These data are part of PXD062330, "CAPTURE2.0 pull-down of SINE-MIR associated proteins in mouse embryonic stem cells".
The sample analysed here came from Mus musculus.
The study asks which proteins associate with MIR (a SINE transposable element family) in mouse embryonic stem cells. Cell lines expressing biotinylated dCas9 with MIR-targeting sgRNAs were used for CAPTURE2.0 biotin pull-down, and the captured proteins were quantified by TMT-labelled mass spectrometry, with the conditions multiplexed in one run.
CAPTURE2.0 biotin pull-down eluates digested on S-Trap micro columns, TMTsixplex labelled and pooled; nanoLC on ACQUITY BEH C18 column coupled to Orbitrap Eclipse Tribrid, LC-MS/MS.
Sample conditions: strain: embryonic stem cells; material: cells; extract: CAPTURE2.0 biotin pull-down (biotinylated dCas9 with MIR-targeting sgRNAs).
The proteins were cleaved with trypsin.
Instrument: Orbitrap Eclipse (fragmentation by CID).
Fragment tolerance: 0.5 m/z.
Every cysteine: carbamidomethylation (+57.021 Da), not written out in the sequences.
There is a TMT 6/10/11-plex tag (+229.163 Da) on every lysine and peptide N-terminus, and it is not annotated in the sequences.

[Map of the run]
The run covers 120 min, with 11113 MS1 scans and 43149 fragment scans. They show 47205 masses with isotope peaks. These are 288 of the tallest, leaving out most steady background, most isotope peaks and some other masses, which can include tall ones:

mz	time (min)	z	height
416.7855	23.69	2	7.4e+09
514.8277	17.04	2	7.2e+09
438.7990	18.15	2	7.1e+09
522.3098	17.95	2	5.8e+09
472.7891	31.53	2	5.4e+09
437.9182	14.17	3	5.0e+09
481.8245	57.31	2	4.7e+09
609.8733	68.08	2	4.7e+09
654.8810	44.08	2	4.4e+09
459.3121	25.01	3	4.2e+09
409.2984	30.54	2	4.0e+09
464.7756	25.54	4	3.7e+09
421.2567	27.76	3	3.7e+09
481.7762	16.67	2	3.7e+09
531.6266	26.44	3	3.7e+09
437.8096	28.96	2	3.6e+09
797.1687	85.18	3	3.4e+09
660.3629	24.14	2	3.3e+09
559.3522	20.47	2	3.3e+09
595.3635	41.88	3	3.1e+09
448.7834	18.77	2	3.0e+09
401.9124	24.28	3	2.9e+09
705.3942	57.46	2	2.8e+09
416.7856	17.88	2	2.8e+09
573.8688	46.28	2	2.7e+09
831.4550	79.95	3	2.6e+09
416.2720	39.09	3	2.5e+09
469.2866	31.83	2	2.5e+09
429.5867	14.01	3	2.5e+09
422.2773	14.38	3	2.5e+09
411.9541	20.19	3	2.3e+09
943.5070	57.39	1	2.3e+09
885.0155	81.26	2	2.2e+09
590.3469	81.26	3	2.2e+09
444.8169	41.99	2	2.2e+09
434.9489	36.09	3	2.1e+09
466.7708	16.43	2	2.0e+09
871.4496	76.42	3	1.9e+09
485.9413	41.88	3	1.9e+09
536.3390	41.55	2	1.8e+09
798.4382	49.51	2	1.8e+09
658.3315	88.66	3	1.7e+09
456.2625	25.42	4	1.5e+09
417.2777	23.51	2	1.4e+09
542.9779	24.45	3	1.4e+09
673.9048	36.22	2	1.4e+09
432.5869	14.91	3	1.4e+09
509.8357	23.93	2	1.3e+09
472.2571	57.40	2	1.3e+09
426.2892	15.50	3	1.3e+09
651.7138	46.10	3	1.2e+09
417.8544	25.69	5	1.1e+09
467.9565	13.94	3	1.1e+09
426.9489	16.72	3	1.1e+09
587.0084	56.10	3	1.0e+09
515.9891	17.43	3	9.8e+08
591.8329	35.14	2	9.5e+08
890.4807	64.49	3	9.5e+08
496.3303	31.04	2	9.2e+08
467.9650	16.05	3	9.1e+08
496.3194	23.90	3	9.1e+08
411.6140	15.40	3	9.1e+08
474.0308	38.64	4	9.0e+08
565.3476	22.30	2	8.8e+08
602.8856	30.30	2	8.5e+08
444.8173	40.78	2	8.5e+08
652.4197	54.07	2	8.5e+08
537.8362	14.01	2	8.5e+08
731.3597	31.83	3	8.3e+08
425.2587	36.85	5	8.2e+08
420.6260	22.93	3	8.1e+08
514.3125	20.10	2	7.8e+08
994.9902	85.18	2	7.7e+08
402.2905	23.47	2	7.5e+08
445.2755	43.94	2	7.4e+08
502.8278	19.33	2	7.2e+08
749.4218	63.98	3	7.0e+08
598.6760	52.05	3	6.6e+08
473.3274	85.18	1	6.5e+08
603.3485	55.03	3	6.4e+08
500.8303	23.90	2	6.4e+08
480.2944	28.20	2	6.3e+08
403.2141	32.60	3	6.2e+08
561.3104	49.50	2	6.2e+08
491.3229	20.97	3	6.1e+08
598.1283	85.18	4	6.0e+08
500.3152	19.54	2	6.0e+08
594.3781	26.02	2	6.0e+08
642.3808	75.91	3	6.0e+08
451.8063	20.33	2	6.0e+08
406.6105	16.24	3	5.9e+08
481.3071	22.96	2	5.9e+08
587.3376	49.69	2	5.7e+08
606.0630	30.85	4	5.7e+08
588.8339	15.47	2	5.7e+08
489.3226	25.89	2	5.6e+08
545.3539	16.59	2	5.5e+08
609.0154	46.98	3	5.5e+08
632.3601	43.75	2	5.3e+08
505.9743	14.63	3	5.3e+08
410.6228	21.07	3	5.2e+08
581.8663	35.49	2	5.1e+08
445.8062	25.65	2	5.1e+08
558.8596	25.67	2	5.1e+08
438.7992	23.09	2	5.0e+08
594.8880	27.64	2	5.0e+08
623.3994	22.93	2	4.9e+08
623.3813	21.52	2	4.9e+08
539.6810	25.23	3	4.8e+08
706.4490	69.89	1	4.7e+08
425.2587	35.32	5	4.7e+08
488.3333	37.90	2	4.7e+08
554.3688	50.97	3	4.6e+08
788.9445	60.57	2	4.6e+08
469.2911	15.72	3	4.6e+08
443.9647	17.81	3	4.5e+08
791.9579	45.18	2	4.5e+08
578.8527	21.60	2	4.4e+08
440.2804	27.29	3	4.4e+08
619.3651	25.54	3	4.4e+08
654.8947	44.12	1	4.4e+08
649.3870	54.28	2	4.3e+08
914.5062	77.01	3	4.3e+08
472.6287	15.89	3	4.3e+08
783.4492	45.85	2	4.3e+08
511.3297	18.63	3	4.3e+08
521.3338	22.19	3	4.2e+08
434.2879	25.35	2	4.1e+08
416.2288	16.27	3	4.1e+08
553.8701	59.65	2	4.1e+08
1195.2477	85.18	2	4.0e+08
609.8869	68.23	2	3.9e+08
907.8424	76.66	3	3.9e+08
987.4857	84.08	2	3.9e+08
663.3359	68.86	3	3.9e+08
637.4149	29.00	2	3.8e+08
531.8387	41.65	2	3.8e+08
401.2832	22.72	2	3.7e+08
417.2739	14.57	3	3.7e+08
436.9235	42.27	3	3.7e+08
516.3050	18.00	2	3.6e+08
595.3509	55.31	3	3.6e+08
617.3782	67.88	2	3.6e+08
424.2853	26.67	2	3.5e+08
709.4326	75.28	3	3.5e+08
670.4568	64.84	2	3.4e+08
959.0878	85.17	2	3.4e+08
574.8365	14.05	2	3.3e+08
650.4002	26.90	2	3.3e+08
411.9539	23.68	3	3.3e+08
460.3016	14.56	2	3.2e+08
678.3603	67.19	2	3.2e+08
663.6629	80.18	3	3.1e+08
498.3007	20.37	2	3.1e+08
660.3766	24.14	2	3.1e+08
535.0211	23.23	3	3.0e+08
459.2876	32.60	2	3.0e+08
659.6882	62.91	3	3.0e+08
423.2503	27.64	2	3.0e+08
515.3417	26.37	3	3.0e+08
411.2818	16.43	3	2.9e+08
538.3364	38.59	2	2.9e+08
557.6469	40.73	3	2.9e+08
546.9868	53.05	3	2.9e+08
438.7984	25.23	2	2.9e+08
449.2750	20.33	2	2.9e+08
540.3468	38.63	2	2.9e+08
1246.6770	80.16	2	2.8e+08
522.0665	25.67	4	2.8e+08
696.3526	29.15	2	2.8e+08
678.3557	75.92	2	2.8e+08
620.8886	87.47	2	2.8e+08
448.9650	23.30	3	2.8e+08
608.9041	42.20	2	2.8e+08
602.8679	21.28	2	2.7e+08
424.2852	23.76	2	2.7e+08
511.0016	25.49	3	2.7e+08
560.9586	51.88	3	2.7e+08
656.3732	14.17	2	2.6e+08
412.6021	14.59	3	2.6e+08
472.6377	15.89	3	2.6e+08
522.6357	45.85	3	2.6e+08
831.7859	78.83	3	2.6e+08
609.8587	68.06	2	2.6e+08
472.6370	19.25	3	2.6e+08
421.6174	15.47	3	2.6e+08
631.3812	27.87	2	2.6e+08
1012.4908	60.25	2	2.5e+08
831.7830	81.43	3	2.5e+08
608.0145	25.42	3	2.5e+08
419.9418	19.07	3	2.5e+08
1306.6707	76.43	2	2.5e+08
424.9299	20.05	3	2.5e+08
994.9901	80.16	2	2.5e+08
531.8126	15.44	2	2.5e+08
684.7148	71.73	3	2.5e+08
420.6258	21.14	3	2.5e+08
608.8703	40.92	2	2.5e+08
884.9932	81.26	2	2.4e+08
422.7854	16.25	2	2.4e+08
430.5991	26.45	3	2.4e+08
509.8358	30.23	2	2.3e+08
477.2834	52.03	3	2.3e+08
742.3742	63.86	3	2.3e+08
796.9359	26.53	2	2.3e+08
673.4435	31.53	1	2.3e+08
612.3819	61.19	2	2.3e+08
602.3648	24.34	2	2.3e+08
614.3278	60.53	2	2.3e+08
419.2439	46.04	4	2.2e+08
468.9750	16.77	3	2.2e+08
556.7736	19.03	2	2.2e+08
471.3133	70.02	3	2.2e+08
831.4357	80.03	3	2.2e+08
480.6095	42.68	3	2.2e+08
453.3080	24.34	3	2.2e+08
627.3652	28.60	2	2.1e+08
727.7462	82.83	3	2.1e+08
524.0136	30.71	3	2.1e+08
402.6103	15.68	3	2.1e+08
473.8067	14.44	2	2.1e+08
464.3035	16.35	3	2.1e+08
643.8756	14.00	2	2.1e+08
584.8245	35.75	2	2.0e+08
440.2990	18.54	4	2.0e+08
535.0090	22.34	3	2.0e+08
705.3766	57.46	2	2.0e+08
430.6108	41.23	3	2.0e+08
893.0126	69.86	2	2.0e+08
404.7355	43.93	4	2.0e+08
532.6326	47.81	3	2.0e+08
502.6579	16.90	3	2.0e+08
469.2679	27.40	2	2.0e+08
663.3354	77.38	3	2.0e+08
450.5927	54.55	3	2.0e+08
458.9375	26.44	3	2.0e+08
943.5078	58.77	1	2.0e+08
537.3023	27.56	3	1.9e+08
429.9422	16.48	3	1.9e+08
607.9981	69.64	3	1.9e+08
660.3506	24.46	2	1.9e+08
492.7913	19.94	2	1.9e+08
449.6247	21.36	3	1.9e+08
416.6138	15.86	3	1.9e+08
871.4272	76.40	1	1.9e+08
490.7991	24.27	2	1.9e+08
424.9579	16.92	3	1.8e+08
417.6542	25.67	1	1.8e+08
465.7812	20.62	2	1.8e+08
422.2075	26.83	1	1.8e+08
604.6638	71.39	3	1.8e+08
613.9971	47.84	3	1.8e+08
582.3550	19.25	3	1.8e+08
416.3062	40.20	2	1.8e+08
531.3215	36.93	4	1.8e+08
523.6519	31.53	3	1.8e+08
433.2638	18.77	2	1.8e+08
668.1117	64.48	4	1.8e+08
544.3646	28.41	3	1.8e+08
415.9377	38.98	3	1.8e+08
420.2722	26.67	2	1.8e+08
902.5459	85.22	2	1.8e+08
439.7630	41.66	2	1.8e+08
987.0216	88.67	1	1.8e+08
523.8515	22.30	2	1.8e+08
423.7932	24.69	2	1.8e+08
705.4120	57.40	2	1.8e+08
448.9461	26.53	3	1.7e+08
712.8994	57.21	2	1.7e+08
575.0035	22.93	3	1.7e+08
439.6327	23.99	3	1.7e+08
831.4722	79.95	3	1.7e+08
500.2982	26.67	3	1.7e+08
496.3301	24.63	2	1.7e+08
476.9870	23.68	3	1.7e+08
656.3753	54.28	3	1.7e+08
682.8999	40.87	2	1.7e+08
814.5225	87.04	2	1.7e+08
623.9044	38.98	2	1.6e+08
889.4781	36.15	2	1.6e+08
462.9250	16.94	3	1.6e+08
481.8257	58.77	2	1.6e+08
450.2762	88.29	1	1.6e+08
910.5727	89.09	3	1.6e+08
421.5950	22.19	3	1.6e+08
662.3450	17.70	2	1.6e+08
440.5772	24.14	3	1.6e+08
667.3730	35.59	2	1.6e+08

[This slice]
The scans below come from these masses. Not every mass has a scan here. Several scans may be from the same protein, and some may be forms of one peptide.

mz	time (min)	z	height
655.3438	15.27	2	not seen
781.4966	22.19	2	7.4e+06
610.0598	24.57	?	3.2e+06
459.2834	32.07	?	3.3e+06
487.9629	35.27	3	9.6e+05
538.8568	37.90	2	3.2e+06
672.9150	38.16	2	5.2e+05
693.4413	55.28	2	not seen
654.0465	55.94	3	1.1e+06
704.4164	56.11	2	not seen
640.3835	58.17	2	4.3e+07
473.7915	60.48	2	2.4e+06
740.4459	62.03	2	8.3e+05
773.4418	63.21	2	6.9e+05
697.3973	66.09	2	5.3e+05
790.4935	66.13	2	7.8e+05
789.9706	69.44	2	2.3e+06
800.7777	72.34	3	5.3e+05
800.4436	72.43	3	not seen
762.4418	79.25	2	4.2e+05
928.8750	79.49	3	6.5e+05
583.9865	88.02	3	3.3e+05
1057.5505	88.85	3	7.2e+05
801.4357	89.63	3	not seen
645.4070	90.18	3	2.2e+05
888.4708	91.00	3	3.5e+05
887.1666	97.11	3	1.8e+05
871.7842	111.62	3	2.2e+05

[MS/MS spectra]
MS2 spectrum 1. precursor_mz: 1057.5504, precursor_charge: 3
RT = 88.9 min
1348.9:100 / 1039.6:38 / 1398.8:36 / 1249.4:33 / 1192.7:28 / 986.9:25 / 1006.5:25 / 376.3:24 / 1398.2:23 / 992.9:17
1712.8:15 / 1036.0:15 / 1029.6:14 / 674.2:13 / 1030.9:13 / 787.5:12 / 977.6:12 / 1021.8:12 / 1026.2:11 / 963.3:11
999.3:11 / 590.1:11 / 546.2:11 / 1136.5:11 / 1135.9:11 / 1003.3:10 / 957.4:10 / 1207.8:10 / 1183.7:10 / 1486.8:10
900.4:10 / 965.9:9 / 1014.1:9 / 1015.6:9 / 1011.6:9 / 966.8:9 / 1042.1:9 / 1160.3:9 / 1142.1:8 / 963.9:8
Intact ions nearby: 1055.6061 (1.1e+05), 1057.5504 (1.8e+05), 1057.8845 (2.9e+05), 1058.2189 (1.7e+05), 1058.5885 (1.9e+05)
Proposed sequence: SSGEPAQDSPDWLIGEDWALLQAVK
Estimated confidence: 0.90
Runners-up: none in contention
From: E1A-binding protein p400 (Ep400, Q8CHI8)
Ion assignments: 376.3 y1, 546.2 y3, 674.2 y4, 787.5 y5, 900.4 y6, 1042.1 y16 2+, 590.1 b4, 1486.8 b12, 1712.8 b14, 1136.5 b19 2+, 1192.7 b20 2+, 1249.4 b21 2+, 1348.9 b23 2+, 1398.2 b24 2+, 1183.7 b20-H2O 2+

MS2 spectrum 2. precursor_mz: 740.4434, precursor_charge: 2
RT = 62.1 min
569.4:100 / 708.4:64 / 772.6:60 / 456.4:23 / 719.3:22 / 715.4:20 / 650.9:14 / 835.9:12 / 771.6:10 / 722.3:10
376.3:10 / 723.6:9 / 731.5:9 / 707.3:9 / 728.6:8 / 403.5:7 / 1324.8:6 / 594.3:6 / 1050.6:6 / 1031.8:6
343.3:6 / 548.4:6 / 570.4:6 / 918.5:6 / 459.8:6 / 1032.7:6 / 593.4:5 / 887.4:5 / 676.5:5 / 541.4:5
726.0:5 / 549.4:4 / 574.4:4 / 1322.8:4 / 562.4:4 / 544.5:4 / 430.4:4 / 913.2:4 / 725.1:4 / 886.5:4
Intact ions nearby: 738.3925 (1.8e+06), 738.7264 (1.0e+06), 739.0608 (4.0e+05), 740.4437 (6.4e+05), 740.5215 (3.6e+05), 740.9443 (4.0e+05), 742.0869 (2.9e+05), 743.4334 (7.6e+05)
Proposed sequence: SIYDPLSVK
Estimated confidence: 0.99
Runners-up: none in contention
From: Protein TASOR (Tasor, Q69ZR9)
Ion assignments: 376.3 y1, 562.4 y3, 772.6 y5, 887.4 y6, 1050.6 y7, 430.4 b2, 593.4 b3, 708.4 b4, 918.5 b6, 544.5 y3-H2O, 731.5 precursor-H2O 2+

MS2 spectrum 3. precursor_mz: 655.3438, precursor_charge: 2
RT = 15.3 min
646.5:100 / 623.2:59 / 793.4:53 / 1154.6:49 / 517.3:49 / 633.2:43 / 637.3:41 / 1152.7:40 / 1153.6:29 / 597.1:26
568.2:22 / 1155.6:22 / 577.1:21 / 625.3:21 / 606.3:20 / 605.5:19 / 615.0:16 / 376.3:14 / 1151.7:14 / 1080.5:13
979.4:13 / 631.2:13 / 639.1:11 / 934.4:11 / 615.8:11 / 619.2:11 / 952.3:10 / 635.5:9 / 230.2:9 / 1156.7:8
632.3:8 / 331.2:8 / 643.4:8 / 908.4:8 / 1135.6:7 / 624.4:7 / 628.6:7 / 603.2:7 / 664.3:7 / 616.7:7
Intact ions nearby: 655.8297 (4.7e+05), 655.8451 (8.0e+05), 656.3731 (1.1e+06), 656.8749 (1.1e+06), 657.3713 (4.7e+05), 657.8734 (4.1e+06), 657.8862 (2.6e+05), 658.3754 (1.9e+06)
Proposed sequence: TADECQK
Estimated confidence: 0.85
Runners-up: none in contention
From: Mis18-binding protein 1 (Mis18bp1, Q80WQ8)
Ion assignments: 376.3 y1, 664.3 y3, 793.4 y4, 908.4 y5, 979.4 y6, 331.2 b1, 517.3 b3, 934.4 b6, 646.5 precursor-H2O 2+

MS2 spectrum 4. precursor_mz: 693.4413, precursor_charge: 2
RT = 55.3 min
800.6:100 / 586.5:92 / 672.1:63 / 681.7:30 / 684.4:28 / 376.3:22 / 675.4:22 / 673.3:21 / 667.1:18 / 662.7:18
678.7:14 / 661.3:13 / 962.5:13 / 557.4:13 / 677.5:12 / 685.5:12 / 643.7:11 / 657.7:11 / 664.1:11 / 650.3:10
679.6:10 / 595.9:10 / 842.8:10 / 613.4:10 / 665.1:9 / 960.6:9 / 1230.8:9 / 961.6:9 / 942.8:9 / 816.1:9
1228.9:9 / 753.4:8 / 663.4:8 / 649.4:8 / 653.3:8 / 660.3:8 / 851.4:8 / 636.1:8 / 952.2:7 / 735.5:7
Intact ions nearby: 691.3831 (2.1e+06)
Proposed sequence: TILQDPIK
Estimated confidence: 0.98
Runners-up: none in contention
From: Mis18-binding protein 1 (Mis18bp1, Q80WQ8)
Ion assignments: 376.3 y1, 586.5 y3, 557.4 b3, 800.6 b5

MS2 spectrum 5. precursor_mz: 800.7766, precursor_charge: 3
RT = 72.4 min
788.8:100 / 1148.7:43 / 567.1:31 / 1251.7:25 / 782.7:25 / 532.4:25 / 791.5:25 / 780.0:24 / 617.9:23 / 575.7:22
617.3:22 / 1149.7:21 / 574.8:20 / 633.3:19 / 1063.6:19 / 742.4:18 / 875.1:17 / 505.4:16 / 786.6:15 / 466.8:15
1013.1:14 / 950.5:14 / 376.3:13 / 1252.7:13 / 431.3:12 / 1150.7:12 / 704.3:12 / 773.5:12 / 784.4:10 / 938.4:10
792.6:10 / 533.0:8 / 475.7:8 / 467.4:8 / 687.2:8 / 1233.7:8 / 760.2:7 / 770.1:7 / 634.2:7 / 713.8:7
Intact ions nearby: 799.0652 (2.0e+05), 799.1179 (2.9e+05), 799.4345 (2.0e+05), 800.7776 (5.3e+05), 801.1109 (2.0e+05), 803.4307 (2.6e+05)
Proposed sequence: NVSYVSAISTPIFSAQEK isolated at M+1
Estimated confidence: 0.99
Runners-up: none in contention
From: Protein TASOR (Tasor, Q69ZR9)
Ion assignments: 376.3 y1, 505.4 y2, 633.3 y3, 704.3 y4, 791.5 y5, 1148.7 y8, 574.8 y8 2+, 950.5 b7, 1063.6 b8, 532.4 b8 2+, 1251.7 b10, 773.5 y5-H2O, 567.1 b9-H2O 2+, 1233.7 b10-H2O, 875.1 b15-H2O 2+, 634.2 y3 isotope, 792.6 y5 isotope, 1149.7 y8 isotope, 1252.7 b10 isotope

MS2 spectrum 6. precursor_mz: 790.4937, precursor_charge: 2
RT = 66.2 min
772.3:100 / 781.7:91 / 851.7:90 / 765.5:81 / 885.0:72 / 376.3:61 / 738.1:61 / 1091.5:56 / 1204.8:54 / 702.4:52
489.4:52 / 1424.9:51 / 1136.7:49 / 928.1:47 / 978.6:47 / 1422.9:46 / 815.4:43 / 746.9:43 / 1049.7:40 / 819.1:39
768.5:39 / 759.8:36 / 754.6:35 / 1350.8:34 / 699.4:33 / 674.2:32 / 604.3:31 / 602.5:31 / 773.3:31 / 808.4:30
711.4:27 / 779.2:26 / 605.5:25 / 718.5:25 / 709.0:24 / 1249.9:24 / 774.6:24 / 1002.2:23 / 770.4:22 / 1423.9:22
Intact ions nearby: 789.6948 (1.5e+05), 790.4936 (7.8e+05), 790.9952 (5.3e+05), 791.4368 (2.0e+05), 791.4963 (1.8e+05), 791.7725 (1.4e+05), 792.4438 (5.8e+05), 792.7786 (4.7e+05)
Proposed sequence: TLSGNIYILK
Estimated confidence: 0.99
Runners-up: none in contention
From: Mis18-binding protein 1 (Mis18bp1, Q80WQ8)
Ion assignments: 376.3 y1, 489.4 y2, 602.5 y3, 765.5 y4, 1049.7 y7, 1136.7 y8, 1249.9 y9, 702.4 b5, 815.4 b6, 978.6 b7, 1204.8 b9, 781.7 precursor-H2O 2+

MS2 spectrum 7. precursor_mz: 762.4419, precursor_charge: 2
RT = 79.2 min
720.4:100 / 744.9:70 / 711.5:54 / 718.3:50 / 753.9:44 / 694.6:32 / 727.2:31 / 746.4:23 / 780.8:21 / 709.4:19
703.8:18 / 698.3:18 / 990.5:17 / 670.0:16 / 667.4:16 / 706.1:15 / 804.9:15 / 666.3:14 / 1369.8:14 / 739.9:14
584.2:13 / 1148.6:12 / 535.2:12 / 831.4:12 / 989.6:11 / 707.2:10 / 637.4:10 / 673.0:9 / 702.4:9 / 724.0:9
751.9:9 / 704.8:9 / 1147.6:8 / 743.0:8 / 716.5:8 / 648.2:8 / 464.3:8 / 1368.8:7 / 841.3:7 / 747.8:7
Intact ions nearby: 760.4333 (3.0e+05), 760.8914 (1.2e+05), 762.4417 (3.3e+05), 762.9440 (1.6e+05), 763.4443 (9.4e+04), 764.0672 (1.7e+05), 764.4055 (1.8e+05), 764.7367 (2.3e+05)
Proposed sequence: FSAPSLLYGALR
Estimated confidence: 0.30
Runners-up: none in contention
From: E1A-binding protein p400 (Ep400, Q8CHI8), if the peptide is right
Ion assignments: 989.6 y9, 1147.6 y11, 464.3 b2, 535.2 b3

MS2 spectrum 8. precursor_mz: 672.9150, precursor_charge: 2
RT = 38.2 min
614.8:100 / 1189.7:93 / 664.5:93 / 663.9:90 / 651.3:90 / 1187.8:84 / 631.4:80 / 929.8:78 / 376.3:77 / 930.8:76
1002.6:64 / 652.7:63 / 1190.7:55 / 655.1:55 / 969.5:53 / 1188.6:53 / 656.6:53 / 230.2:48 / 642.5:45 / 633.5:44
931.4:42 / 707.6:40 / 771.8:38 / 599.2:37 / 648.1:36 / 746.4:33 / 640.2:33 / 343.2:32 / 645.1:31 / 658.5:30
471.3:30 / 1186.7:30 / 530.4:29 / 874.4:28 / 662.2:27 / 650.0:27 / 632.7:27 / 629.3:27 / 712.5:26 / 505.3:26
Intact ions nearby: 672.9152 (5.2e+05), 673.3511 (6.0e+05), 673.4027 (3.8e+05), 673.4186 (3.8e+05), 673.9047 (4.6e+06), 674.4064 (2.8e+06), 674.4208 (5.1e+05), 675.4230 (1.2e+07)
Proposed sequence: IQQLQEK
Estimated confidence: 0.99
Runners-up: none in contention
From: Centrosomal protein of 135 kDa (Cep135, Q6P5D4)
Ion assignments: 376.3 y1, 505.3 y2, 633.5 y3, 746.4 y4, 874.4 y5, 1002.6 y6, 343.2 b1, 471.3 b2, 599.2 b3, 712.5 b4, 969.5 b6, 663.9 precursor-H2O 2+

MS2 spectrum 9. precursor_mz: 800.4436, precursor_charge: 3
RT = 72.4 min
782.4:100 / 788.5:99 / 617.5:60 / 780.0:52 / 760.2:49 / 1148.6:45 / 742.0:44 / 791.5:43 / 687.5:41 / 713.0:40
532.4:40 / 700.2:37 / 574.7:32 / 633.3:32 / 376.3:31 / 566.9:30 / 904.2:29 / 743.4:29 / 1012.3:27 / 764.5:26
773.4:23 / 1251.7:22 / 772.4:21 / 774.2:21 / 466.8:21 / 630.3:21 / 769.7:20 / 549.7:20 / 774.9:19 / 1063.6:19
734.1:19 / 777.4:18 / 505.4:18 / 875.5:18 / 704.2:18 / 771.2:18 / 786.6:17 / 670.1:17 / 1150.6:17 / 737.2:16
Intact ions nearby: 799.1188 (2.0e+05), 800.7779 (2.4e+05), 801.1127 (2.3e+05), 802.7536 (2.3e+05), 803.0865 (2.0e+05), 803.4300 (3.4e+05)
Proposed sequence: NVSYVSAISTPIFSAQEK
Estimated confidence: 0.90
Runners-up: none in contention
From: Protein TASOR (Tasor, Q69ZR9)
Ion assignments: 376.3 y1, 505.4 y2, 633.3 y3, 704.2 y4, 791.5 y5, 1148.6 y8, 1063.6 b8, 1150.6 b9, 1251.7 b10, 773.4 y5-H2O, 566.9 b9-H2O 2+, 617.5 b10-H2O 2+, 764.5 a5

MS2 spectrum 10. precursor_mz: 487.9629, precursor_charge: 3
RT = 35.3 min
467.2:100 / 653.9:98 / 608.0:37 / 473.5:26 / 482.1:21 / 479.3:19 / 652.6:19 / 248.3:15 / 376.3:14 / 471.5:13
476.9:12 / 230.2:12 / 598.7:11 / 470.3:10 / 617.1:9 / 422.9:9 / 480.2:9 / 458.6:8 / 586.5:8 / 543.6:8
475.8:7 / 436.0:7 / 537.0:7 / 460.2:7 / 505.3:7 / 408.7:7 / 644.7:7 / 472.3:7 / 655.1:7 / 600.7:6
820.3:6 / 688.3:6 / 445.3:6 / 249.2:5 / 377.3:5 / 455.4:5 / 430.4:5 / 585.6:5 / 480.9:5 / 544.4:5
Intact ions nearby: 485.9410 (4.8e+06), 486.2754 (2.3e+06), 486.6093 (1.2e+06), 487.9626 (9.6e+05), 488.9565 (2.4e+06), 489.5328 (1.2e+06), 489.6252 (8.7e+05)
Proposed sequence: CIDILIEK
Estimated confidence: 0.90
Runners-up: none in contention
From: Cullin-1 (Cul1, Q9WTX6)
Ion assignments: 376.3 y1, 505.3 y2, 537.0 y7 2+, 479.3 b6 2+, 471.5 y6-H2O 2+, 470.3 b6-H2O 2+, 422.9 y5 2+ or b5 2+, 482.1 precursor-H2O 3+, 377.3 y1 isotope

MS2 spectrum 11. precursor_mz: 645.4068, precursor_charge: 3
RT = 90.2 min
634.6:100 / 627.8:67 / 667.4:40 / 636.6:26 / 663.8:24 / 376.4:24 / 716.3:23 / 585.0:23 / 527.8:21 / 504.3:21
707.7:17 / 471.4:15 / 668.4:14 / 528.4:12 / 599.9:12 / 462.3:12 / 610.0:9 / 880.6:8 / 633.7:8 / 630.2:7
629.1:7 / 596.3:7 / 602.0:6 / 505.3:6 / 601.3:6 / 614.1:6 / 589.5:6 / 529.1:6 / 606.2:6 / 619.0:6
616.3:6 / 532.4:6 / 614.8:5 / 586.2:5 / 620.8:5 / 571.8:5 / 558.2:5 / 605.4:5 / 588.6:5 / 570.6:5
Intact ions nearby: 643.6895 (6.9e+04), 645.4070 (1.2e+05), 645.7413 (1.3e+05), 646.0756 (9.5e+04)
Proposed sequence: ALSLLTLLNVYQK
Estimated confidence: 0.90
Runners-up: none in contention
From: Protein TASOR (Tasor, Q69ZR9)
Ion assignments: 376.4 y1, 504.3 y2, 667.4 y3, 880.6 y5, 471.4 b7 2+, 527.8 b8 2+, 585.0 b9 2+, 634.6 b10 2+, 716.3 b11 2+, 462.3 b7-H2O 2+, 505.3 y2 isotope, 668.4 y3 isotope

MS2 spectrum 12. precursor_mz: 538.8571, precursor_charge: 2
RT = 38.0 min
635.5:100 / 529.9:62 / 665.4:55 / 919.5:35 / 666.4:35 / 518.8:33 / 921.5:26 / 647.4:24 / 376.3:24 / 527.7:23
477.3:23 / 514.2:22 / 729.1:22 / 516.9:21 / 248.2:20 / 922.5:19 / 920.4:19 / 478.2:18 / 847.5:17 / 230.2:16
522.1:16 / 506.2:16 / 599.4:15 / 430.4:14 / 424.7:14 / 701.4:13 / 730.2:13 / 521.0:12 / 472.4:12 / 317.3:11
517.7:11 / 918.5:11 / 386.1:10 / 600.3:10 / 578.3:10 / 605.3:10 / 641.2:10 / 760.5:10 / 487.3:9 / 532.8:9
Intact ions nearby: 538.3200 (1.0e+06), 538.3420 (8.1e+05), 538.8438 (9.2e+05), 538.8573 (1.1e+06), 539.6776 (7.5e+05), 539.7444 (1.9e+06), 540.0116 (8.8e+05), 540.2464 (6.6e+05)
Proposed sequence: unassigned

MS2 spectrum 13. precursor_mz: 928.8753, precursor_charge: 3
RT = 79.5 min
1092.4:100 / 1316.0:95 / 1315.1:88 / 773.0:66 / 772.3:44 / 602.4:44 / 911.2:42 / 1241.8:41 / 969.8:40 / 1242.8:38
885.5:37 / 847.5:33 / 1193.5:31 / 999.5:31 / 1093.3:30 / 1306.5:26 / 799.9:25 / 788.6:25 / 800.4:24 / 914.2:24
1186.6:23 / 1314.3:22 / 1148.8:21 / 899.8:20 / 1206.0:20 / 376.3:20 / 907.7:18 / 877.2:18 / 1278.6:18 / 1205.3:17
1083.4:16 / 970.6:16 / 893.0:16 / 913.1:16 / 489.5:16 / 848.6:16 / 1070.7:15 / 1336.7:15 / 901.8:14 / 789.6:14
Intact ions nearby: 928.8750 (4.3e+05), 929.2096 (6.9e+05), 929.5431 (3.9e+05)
Proposed sequence: GIMNTTPLEKPENLADILK
Estimated confidence: 0.99
Runners-up: none in contention
From: Protein TASOR (Tasor, Q69ZR9)
Ion assignments: 376.3 y1, 489.5 y2, 602.4 y3, 788.6 y5, 901.8 y6, 1241.8 y9, 799.9 y10 2+, 969.8 y13 2+, 1070.7 y15 2+, 1193.5 y17 2+, 847.5 b6, 1186.6 b9, 772.3 b10 2+, 885.5 b12 2+, 999.5 b14 2+, 1092.4 b16 2+, 1148.8 b17 2+, 1205.3 b18 2+, 1083.4 b16-H2O 2+, 789.6 y5 isotope, 848.6 b6 isotope, 1242.8 y9 isotope

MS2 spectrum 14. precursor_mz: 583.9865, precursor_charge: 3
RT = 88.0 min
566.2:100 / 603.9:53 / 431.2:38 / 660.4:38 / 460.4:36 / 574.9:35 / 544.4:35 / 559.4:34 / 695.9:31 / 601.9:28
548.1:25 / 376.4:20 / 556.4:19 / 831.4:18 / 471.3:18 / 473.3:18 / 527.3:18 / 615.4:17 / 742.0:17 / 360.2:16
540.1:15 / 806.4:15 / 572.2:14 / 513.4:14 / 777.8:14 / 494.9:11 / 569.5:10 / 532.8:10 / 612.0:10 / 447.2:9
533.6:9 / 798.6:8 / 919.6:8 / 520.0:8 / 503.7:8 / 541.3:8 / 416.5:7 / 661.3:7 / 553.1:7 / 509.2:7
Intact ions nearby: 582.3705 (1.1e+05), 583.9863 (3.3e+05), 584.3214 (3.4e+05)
Proposed sequence: LYNWLSEALANAR
Estimated confidence: 0.99
Runners-up: none in contention
From: Protein TASOR (Tasor, Q69ZR9)
Ion assignments: 360.2 y3, 431.2 y4, 544.4 y5, 615.4 y6, 831.4 y8, 416.5 y8 2+, 566.2 y10 2+, 806.4 b4, 919.6 b5, 460.4 b5 2+, 503.7 b6 2+, 603.9 b8 2+, 660.4 b9 2+, 695.9 b10 2+, 527.3 y5-NH3, 494.9 b6-H2O 2+, 559.4 b7-H2O 2+

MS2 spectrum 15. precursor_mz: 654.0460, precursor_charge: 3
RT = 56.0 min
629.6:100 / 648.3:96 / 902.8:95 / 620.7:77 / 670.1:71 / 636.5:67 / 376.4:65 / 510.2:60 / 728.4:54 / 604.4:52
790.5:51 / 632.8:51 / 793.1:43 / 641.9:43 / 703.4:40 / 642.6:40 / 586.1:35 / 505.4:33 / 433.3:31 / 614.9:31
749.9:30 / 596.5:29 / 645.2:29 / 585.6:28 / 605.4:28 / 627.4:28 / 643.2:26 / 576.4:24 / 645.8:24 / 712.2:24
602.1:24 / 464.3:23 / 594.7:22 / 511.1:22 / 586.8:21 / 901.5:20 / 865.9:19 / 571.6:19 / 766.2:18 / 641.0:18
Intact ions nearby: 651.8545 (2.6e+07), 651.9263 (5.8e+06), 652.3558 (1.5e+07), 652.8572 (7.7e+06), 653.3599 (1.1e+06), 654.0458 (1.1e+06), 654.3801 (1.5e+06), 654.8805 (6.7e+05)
Proposed sequence: TINTINFHSVVEK
Estimated confidence: 0.99
Runners-up: none in contention
From: Protein TASOR (Tasor, Q69ZR9)
Ion assignments: 376.4 y1, 505.4 y2, 604.4 y3, 703.4 y4, 790.5 y5, 464.3 y6 2+, 594.7 y8 2+, 586.1 b8 2+, 629.6 b9 2+, 728.4 b11 2+, 793.1 b12 2+, 749.9 y11-H2O 2+, 648.3 precursor-H2O 3+

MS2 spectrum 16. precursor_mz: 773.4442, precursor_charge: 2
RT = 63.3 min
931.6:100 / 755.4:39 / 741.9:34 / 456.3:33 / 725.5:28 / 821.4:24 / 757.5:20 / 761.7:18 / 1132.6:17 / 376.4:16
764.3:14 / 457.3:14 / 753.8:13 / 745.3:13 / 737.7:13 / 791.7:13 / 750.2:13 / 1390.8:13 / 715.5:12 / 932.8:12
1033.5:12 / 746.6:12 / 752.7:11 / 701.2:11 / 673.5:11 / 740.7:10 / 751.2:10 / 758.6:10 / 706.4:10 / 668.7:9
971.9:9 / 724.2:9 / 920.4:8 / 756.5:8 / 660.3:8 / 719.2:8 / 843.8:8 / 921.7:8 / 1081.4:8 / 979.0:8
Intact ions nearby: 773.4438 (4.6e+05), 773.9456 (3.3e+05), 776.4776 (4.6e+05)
Proposed sequence: ALYEDVILQPR
Estimated confidence: 0.90
Runners-up: none in contention
From: E1A-binding protein p400 (Ep400, Q8CHI8)
Ion assignments: 725.5 y6, 1132.6 y9, 706.4 b4, 821.4 b5, 920.4 b6, 1033.5 b7, 764.3 precursor-H2O 2+

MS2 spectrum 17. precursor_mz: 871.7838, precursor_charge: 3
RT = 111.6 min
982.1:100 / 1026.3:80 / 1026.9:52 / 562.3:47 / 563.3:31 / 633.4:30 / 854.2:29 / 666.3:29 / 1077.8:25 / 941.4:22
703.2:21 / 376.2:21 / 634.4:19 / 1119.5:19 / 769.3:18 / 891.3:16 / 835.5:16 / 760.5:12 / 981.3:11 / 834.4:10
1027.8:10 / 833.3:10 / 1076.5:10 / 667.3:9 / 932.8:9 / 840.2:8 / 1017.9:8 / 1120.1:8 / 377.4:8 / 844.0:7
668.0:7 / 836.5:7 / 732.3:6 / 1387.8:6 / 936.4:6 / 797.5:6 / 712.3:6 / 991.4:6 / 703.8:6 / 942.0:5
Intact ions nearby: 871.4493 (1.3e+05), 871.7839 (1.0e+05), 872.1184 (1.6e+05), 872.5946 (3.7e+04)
Proposed sequence: unassigned

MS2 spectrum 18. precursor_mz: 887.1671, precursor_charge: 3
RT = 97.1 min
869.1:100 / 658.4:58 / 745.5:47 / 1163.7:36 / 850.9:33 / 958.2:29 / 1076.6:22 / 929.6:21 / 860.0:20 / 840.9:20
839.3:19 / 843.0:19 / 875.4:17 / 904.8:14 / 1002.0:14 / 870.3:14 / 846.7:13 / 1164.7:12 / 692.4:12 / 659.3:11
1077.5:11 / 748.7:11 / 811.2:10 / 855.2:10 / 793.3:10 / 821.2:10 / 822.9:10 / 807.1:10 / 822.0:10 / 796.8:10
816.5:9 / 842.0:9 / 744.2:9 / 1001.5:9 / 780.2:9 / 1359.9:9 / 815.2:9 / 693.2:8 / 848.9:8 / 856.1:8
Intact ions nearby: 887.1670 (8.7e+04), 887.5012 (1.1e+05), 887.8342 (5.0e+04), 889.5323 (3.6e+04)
Proposed sequence: TTLLGTIFSPVFNFFSPANK
Estimated confidence: 0.90
Runners-up: none in contention
From: CTD small phosphatase-like protein 2 (Ctdspl2, Q8BG15)
Ion assignments: 745.5 y5, 748.7 y11 2+, 816.5 b6, 929.6 b7, 1076.6 b8, 1163.7 b9, 1359.9 b11, 811.2 b13 2+, 958.2 b15 2+, 658.4 y4 or b4, 1001.5 y16 2+ or b16 2+, 1077.5 b8 isotope, 1164.7 b9 isotope

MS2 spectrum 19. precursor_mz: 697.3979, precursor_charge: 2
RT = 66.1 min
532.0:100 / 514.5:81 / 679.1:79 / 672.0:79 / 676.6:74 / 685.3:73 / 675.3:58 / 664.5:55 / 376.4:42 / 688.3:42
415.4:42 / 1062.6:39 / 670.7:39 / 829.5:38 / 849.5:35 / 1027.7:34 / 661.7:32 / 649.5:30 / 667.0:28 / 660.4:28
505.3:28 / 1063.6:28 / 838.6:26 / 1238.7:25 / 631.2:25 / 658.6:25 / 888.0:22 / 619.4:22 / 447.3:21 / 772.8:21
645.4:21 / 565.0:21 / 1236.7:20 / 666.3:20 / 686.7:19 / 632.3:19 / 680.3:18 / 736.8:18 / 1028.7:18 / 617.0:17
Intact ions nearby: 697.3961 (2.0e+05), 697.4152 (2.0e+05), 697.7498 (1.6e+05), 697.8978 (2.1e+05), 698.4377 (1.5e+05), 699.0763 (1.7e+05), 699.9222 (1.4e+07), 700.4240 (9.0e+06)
Proposed sequence: WESLMAAK
Estimated confidence: 0.90
Runners-up: none in contention
From: Centrosomal protein of 135 kDa (Cep135, Q6P5D4)
Ion assignments: 376.4 y1, 447.3 y2, 649.5 y4, 849.5 y6, 688.3 precursor-H2O 2+

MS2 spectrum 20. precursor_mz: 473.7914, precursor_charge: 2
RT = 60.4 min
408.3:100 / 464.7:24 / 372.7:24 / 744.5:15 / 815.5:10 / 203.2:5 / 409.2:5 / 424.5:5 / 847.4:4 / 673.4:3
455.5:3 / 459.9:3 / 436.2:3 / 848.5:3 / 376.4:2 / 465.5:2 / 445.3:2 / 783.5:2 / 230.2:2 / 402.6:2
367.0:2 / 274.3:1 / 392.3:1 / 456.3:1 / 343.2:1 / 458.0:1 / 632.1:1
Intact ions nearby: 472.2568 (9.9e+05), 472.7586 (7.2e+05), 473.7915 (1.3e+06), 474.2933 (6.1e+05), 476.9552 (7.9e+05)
Proposed sequence: unidentified

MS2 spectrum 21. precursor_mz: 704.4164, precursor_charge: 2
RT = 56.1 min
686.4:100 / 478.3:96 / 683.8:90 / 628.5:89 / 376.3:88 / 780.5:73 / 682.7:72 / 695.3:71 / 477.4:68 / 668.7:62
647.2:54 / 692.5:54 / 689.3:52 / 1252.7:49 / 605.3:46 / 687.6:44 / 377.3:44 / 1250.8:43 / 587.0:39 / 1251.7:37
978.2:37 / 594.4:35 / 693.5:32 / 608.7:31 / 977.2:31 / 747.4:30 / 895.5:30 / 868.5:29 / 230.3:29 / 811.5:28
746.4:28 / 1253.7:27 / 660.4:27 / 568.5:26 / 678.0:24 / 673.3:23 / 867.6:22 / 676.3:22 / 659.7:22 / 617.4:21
Proposed sequence: GLIDSVSMK
Estimated confidence: 0.99
Runners-up: none in contention
From: Mis18-binding protein 1 (Mis18bp1, Q80WQ8)
Ion assignments: 376.3 y1, 594.4 y3, 693.5 y4, 780.5 y5, 895.5 y6, 628.5 b4, 695.3 precursor-H2O 2+

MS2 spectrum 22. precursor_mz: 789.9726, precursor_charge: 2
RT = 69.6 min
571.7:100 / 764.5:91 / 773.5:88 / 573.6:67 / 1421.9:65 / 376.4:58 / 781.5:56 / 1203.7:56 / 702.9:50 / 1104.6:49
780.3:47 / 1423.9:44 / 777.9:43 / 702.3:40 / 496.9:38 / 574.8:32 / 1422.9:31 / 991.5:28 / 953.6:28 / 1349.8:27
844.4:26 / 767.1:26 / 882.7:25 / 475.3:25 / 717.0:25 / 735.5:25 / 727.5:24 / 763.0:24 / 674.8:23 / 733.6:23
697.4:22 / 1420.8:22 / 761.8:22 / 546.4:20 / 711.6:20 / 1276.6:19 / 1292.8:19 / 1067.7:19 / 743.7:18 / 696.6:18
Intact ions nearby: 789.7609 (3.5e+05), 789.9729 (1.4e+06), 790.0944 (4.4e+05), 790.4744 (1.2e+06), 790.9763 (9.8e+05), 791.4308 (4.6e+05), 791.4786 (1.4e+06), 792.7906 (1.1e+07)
Proposed sequence: GPQNAFFLVK
Estimated confidence: 0.99
Runners-up: none in contention
From: Transcriptional enhancer factor TEF-1 (Tead1, P30051)
Ion assignments: 376.4 y1, 475.3 y2, 735.5 y4, 882.7 y5, 953.6 y6, 1067.7 y7, 1292.8 y9, 697.4 b5, 844.4 b6, 991.5 b7, 1104.6 b8, 1203.7 b9, 781.5 precursor-H2O 2+

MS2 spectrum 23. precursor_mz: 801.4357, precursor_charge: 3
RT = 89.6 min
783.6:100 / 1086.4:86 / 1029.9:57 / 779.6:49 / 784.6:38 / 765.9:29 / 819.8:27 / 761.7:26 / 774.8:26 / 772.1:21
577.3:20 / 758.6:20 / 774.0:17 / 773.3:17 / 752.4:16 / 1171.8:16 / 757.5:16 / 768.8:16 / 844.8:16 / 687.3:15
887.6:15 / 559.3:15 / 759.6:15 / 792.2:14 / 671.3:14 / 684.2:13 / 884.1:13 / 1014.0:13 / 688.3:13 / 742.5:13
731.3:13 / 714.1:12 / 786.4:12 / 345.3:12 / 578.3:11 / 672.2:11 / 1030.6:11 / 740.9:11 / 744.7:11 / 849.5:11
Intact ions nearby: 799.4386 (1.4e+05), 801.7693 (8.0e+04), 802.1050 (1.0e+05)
Proposed sequence: SEGDLILTLSQESLQDVLGR
Estimated confidence: 0.90
Runners-up: none in contention
From: E1A-binding protein p400 (Ep400, Q8CHI8)
Ion assignments: 345.3 y3, 559.3 y5, 687.3 y6, 887.6 y8, 779.6 y14 2+, 731.3 b5, 1171.8 b9, 758.6 b12 2+, 1029.9 b17 2+, 1086.4 b18 2+, 783.6 y7-NH3, 1030.6 a8, 784.6 y7-NH3 isotope

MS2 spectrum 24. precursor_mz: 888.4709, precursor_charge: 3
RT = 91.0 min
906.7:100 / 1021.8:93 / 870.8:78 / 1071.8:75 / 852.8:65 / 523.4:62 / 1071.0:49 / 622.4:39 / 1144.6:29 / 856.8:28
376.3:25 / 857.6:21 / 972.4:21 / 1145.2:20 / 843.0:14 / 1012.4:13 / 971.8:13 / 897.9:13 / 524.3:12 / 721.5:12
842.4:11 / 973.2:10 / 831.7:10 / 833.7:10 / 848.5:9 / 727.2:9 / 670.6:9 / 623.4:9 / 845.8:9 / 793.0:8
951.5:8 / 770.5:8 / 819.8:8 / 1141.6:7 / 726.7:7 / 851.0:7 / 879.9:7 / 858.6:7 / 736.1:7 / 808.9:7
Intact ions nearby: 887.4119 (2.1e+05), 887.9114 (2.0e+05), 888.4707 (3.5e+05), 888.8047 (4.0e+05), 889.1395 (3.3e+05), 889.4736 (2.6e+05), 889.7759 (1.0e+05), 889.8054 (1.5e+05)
Proposed sequence: NPEEAELEDTLNQVMVVFK
Estimated confidence: 0.99
Runners-up: none in contention
From: Cullin-1 (Cul1, Q9WTX6)
Ion assignments: 376.3 y1, 523.4 y2, 622.4 y3, 721.5 y4, 951.5 y6, 770.5 b5, 1012.4 b7, 1141.6 b8, 736.1 b11 2+, 793.0 b12 2+, 906.7 b14 2+, 972.4 b15 2+, 1021.8 b16 2+, 1071.0 b17 2+, 1144.6 b18 2+, 670.6 b10-H2O 2+, 524.3 y2 isotope, 623.4 y3 isotope

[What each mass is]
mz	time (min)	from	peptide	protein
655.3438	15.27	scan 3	TADECQK	Mis18bp1
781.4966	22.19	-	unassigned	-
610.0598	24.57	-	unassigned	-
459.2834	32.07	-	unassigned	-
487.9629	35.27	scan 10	CIDILIEK	Cul1
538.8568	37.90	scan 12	unassigned	-
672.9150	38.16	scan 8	IQQLQEK	Cep135
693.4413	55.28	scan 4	TILQDPIK	Mis18bp1
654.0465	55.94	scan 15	TINTINFHSVVEK	Tasor
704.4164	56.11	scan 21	GLIDSVSMK	Mis18bp1
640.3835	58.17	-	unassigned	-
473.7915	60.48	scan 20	unassigned	-
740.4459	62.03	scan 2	SIYDPLSVK	Tasor
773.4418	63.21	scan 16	ALYEDVILQPR	Ep400
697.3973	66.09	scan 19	WESLMAAK	Cep135
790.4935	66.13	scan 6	TLSGNIYILK	Mis18bp1
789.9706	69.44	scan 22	GPQNAFFLVK	Tead1
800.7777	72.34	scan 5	NVSYVSAISTPIFSAQEK isolated at M+1	Tasor
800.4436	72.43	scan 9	NVSYVSAISTPIFSAQEK	Tasor
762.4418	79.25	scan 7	FSAPSLLYGALR (only a guess)	Ep400, if the peptide is right
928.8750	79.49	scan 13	GIMNTTPLEKPENLADILK	Tasor
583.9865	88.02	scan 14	LYNWLSEALANAR	Tasor
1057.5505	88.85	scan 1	SSGEPAQDSPDWLIGEDWALLQAVK	Ep400
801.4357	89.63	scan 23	SEGDLILTLSQESLQDVLGR	Ep400
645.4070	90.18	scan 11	ALSLLTLLNVYQK	Tasor
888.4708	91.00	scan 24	NPEEAELEDTLNQVMVVFK	Cul1
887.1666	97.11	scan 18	TTLLGTIFSPVFNFFSPANK	Ctdspl2
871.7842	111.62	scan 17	unassigned	-

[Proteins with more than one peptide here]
- Scans 1, 16 and 23: 3 peptides of E1A-binding protein p400 (Ep400, Q8CHI8). These scans cover residues 1333-1343, 1727-1746 and 2273-2297 of its 3072 residues. Scan 7 may belong here too.
- Scans 2, 5, 9, 11, 13, 14 and 15: 6 peptides of Protein TASOR (Tasor, Q69ZR9). These scans cover residues 245-253, 503-521, 539-551, 764-776, 995-1012 and 1340-1352 of its 1610 residues.
- Scans 3, 4, 6 and 21: 4 peptides of Mis18-binding protein 1 (Mis18bp1, Q80WQ8). These scans cover residues 289-296, 382-400 and 780-786 of its 998 residues.
- Scans 8 and 19: 2 peptides of Centrosomal protein of 135 kDa (Cep135, Q6P5D4). These scans cover residues 142-148 and 865-872 of its 1140 residues.
- Scans 10 and 24: 2 peptides of Cullin-1 (Cul1, Q9WTX6). These scans cover residues 436-454 and 752-759 of its 776 residues.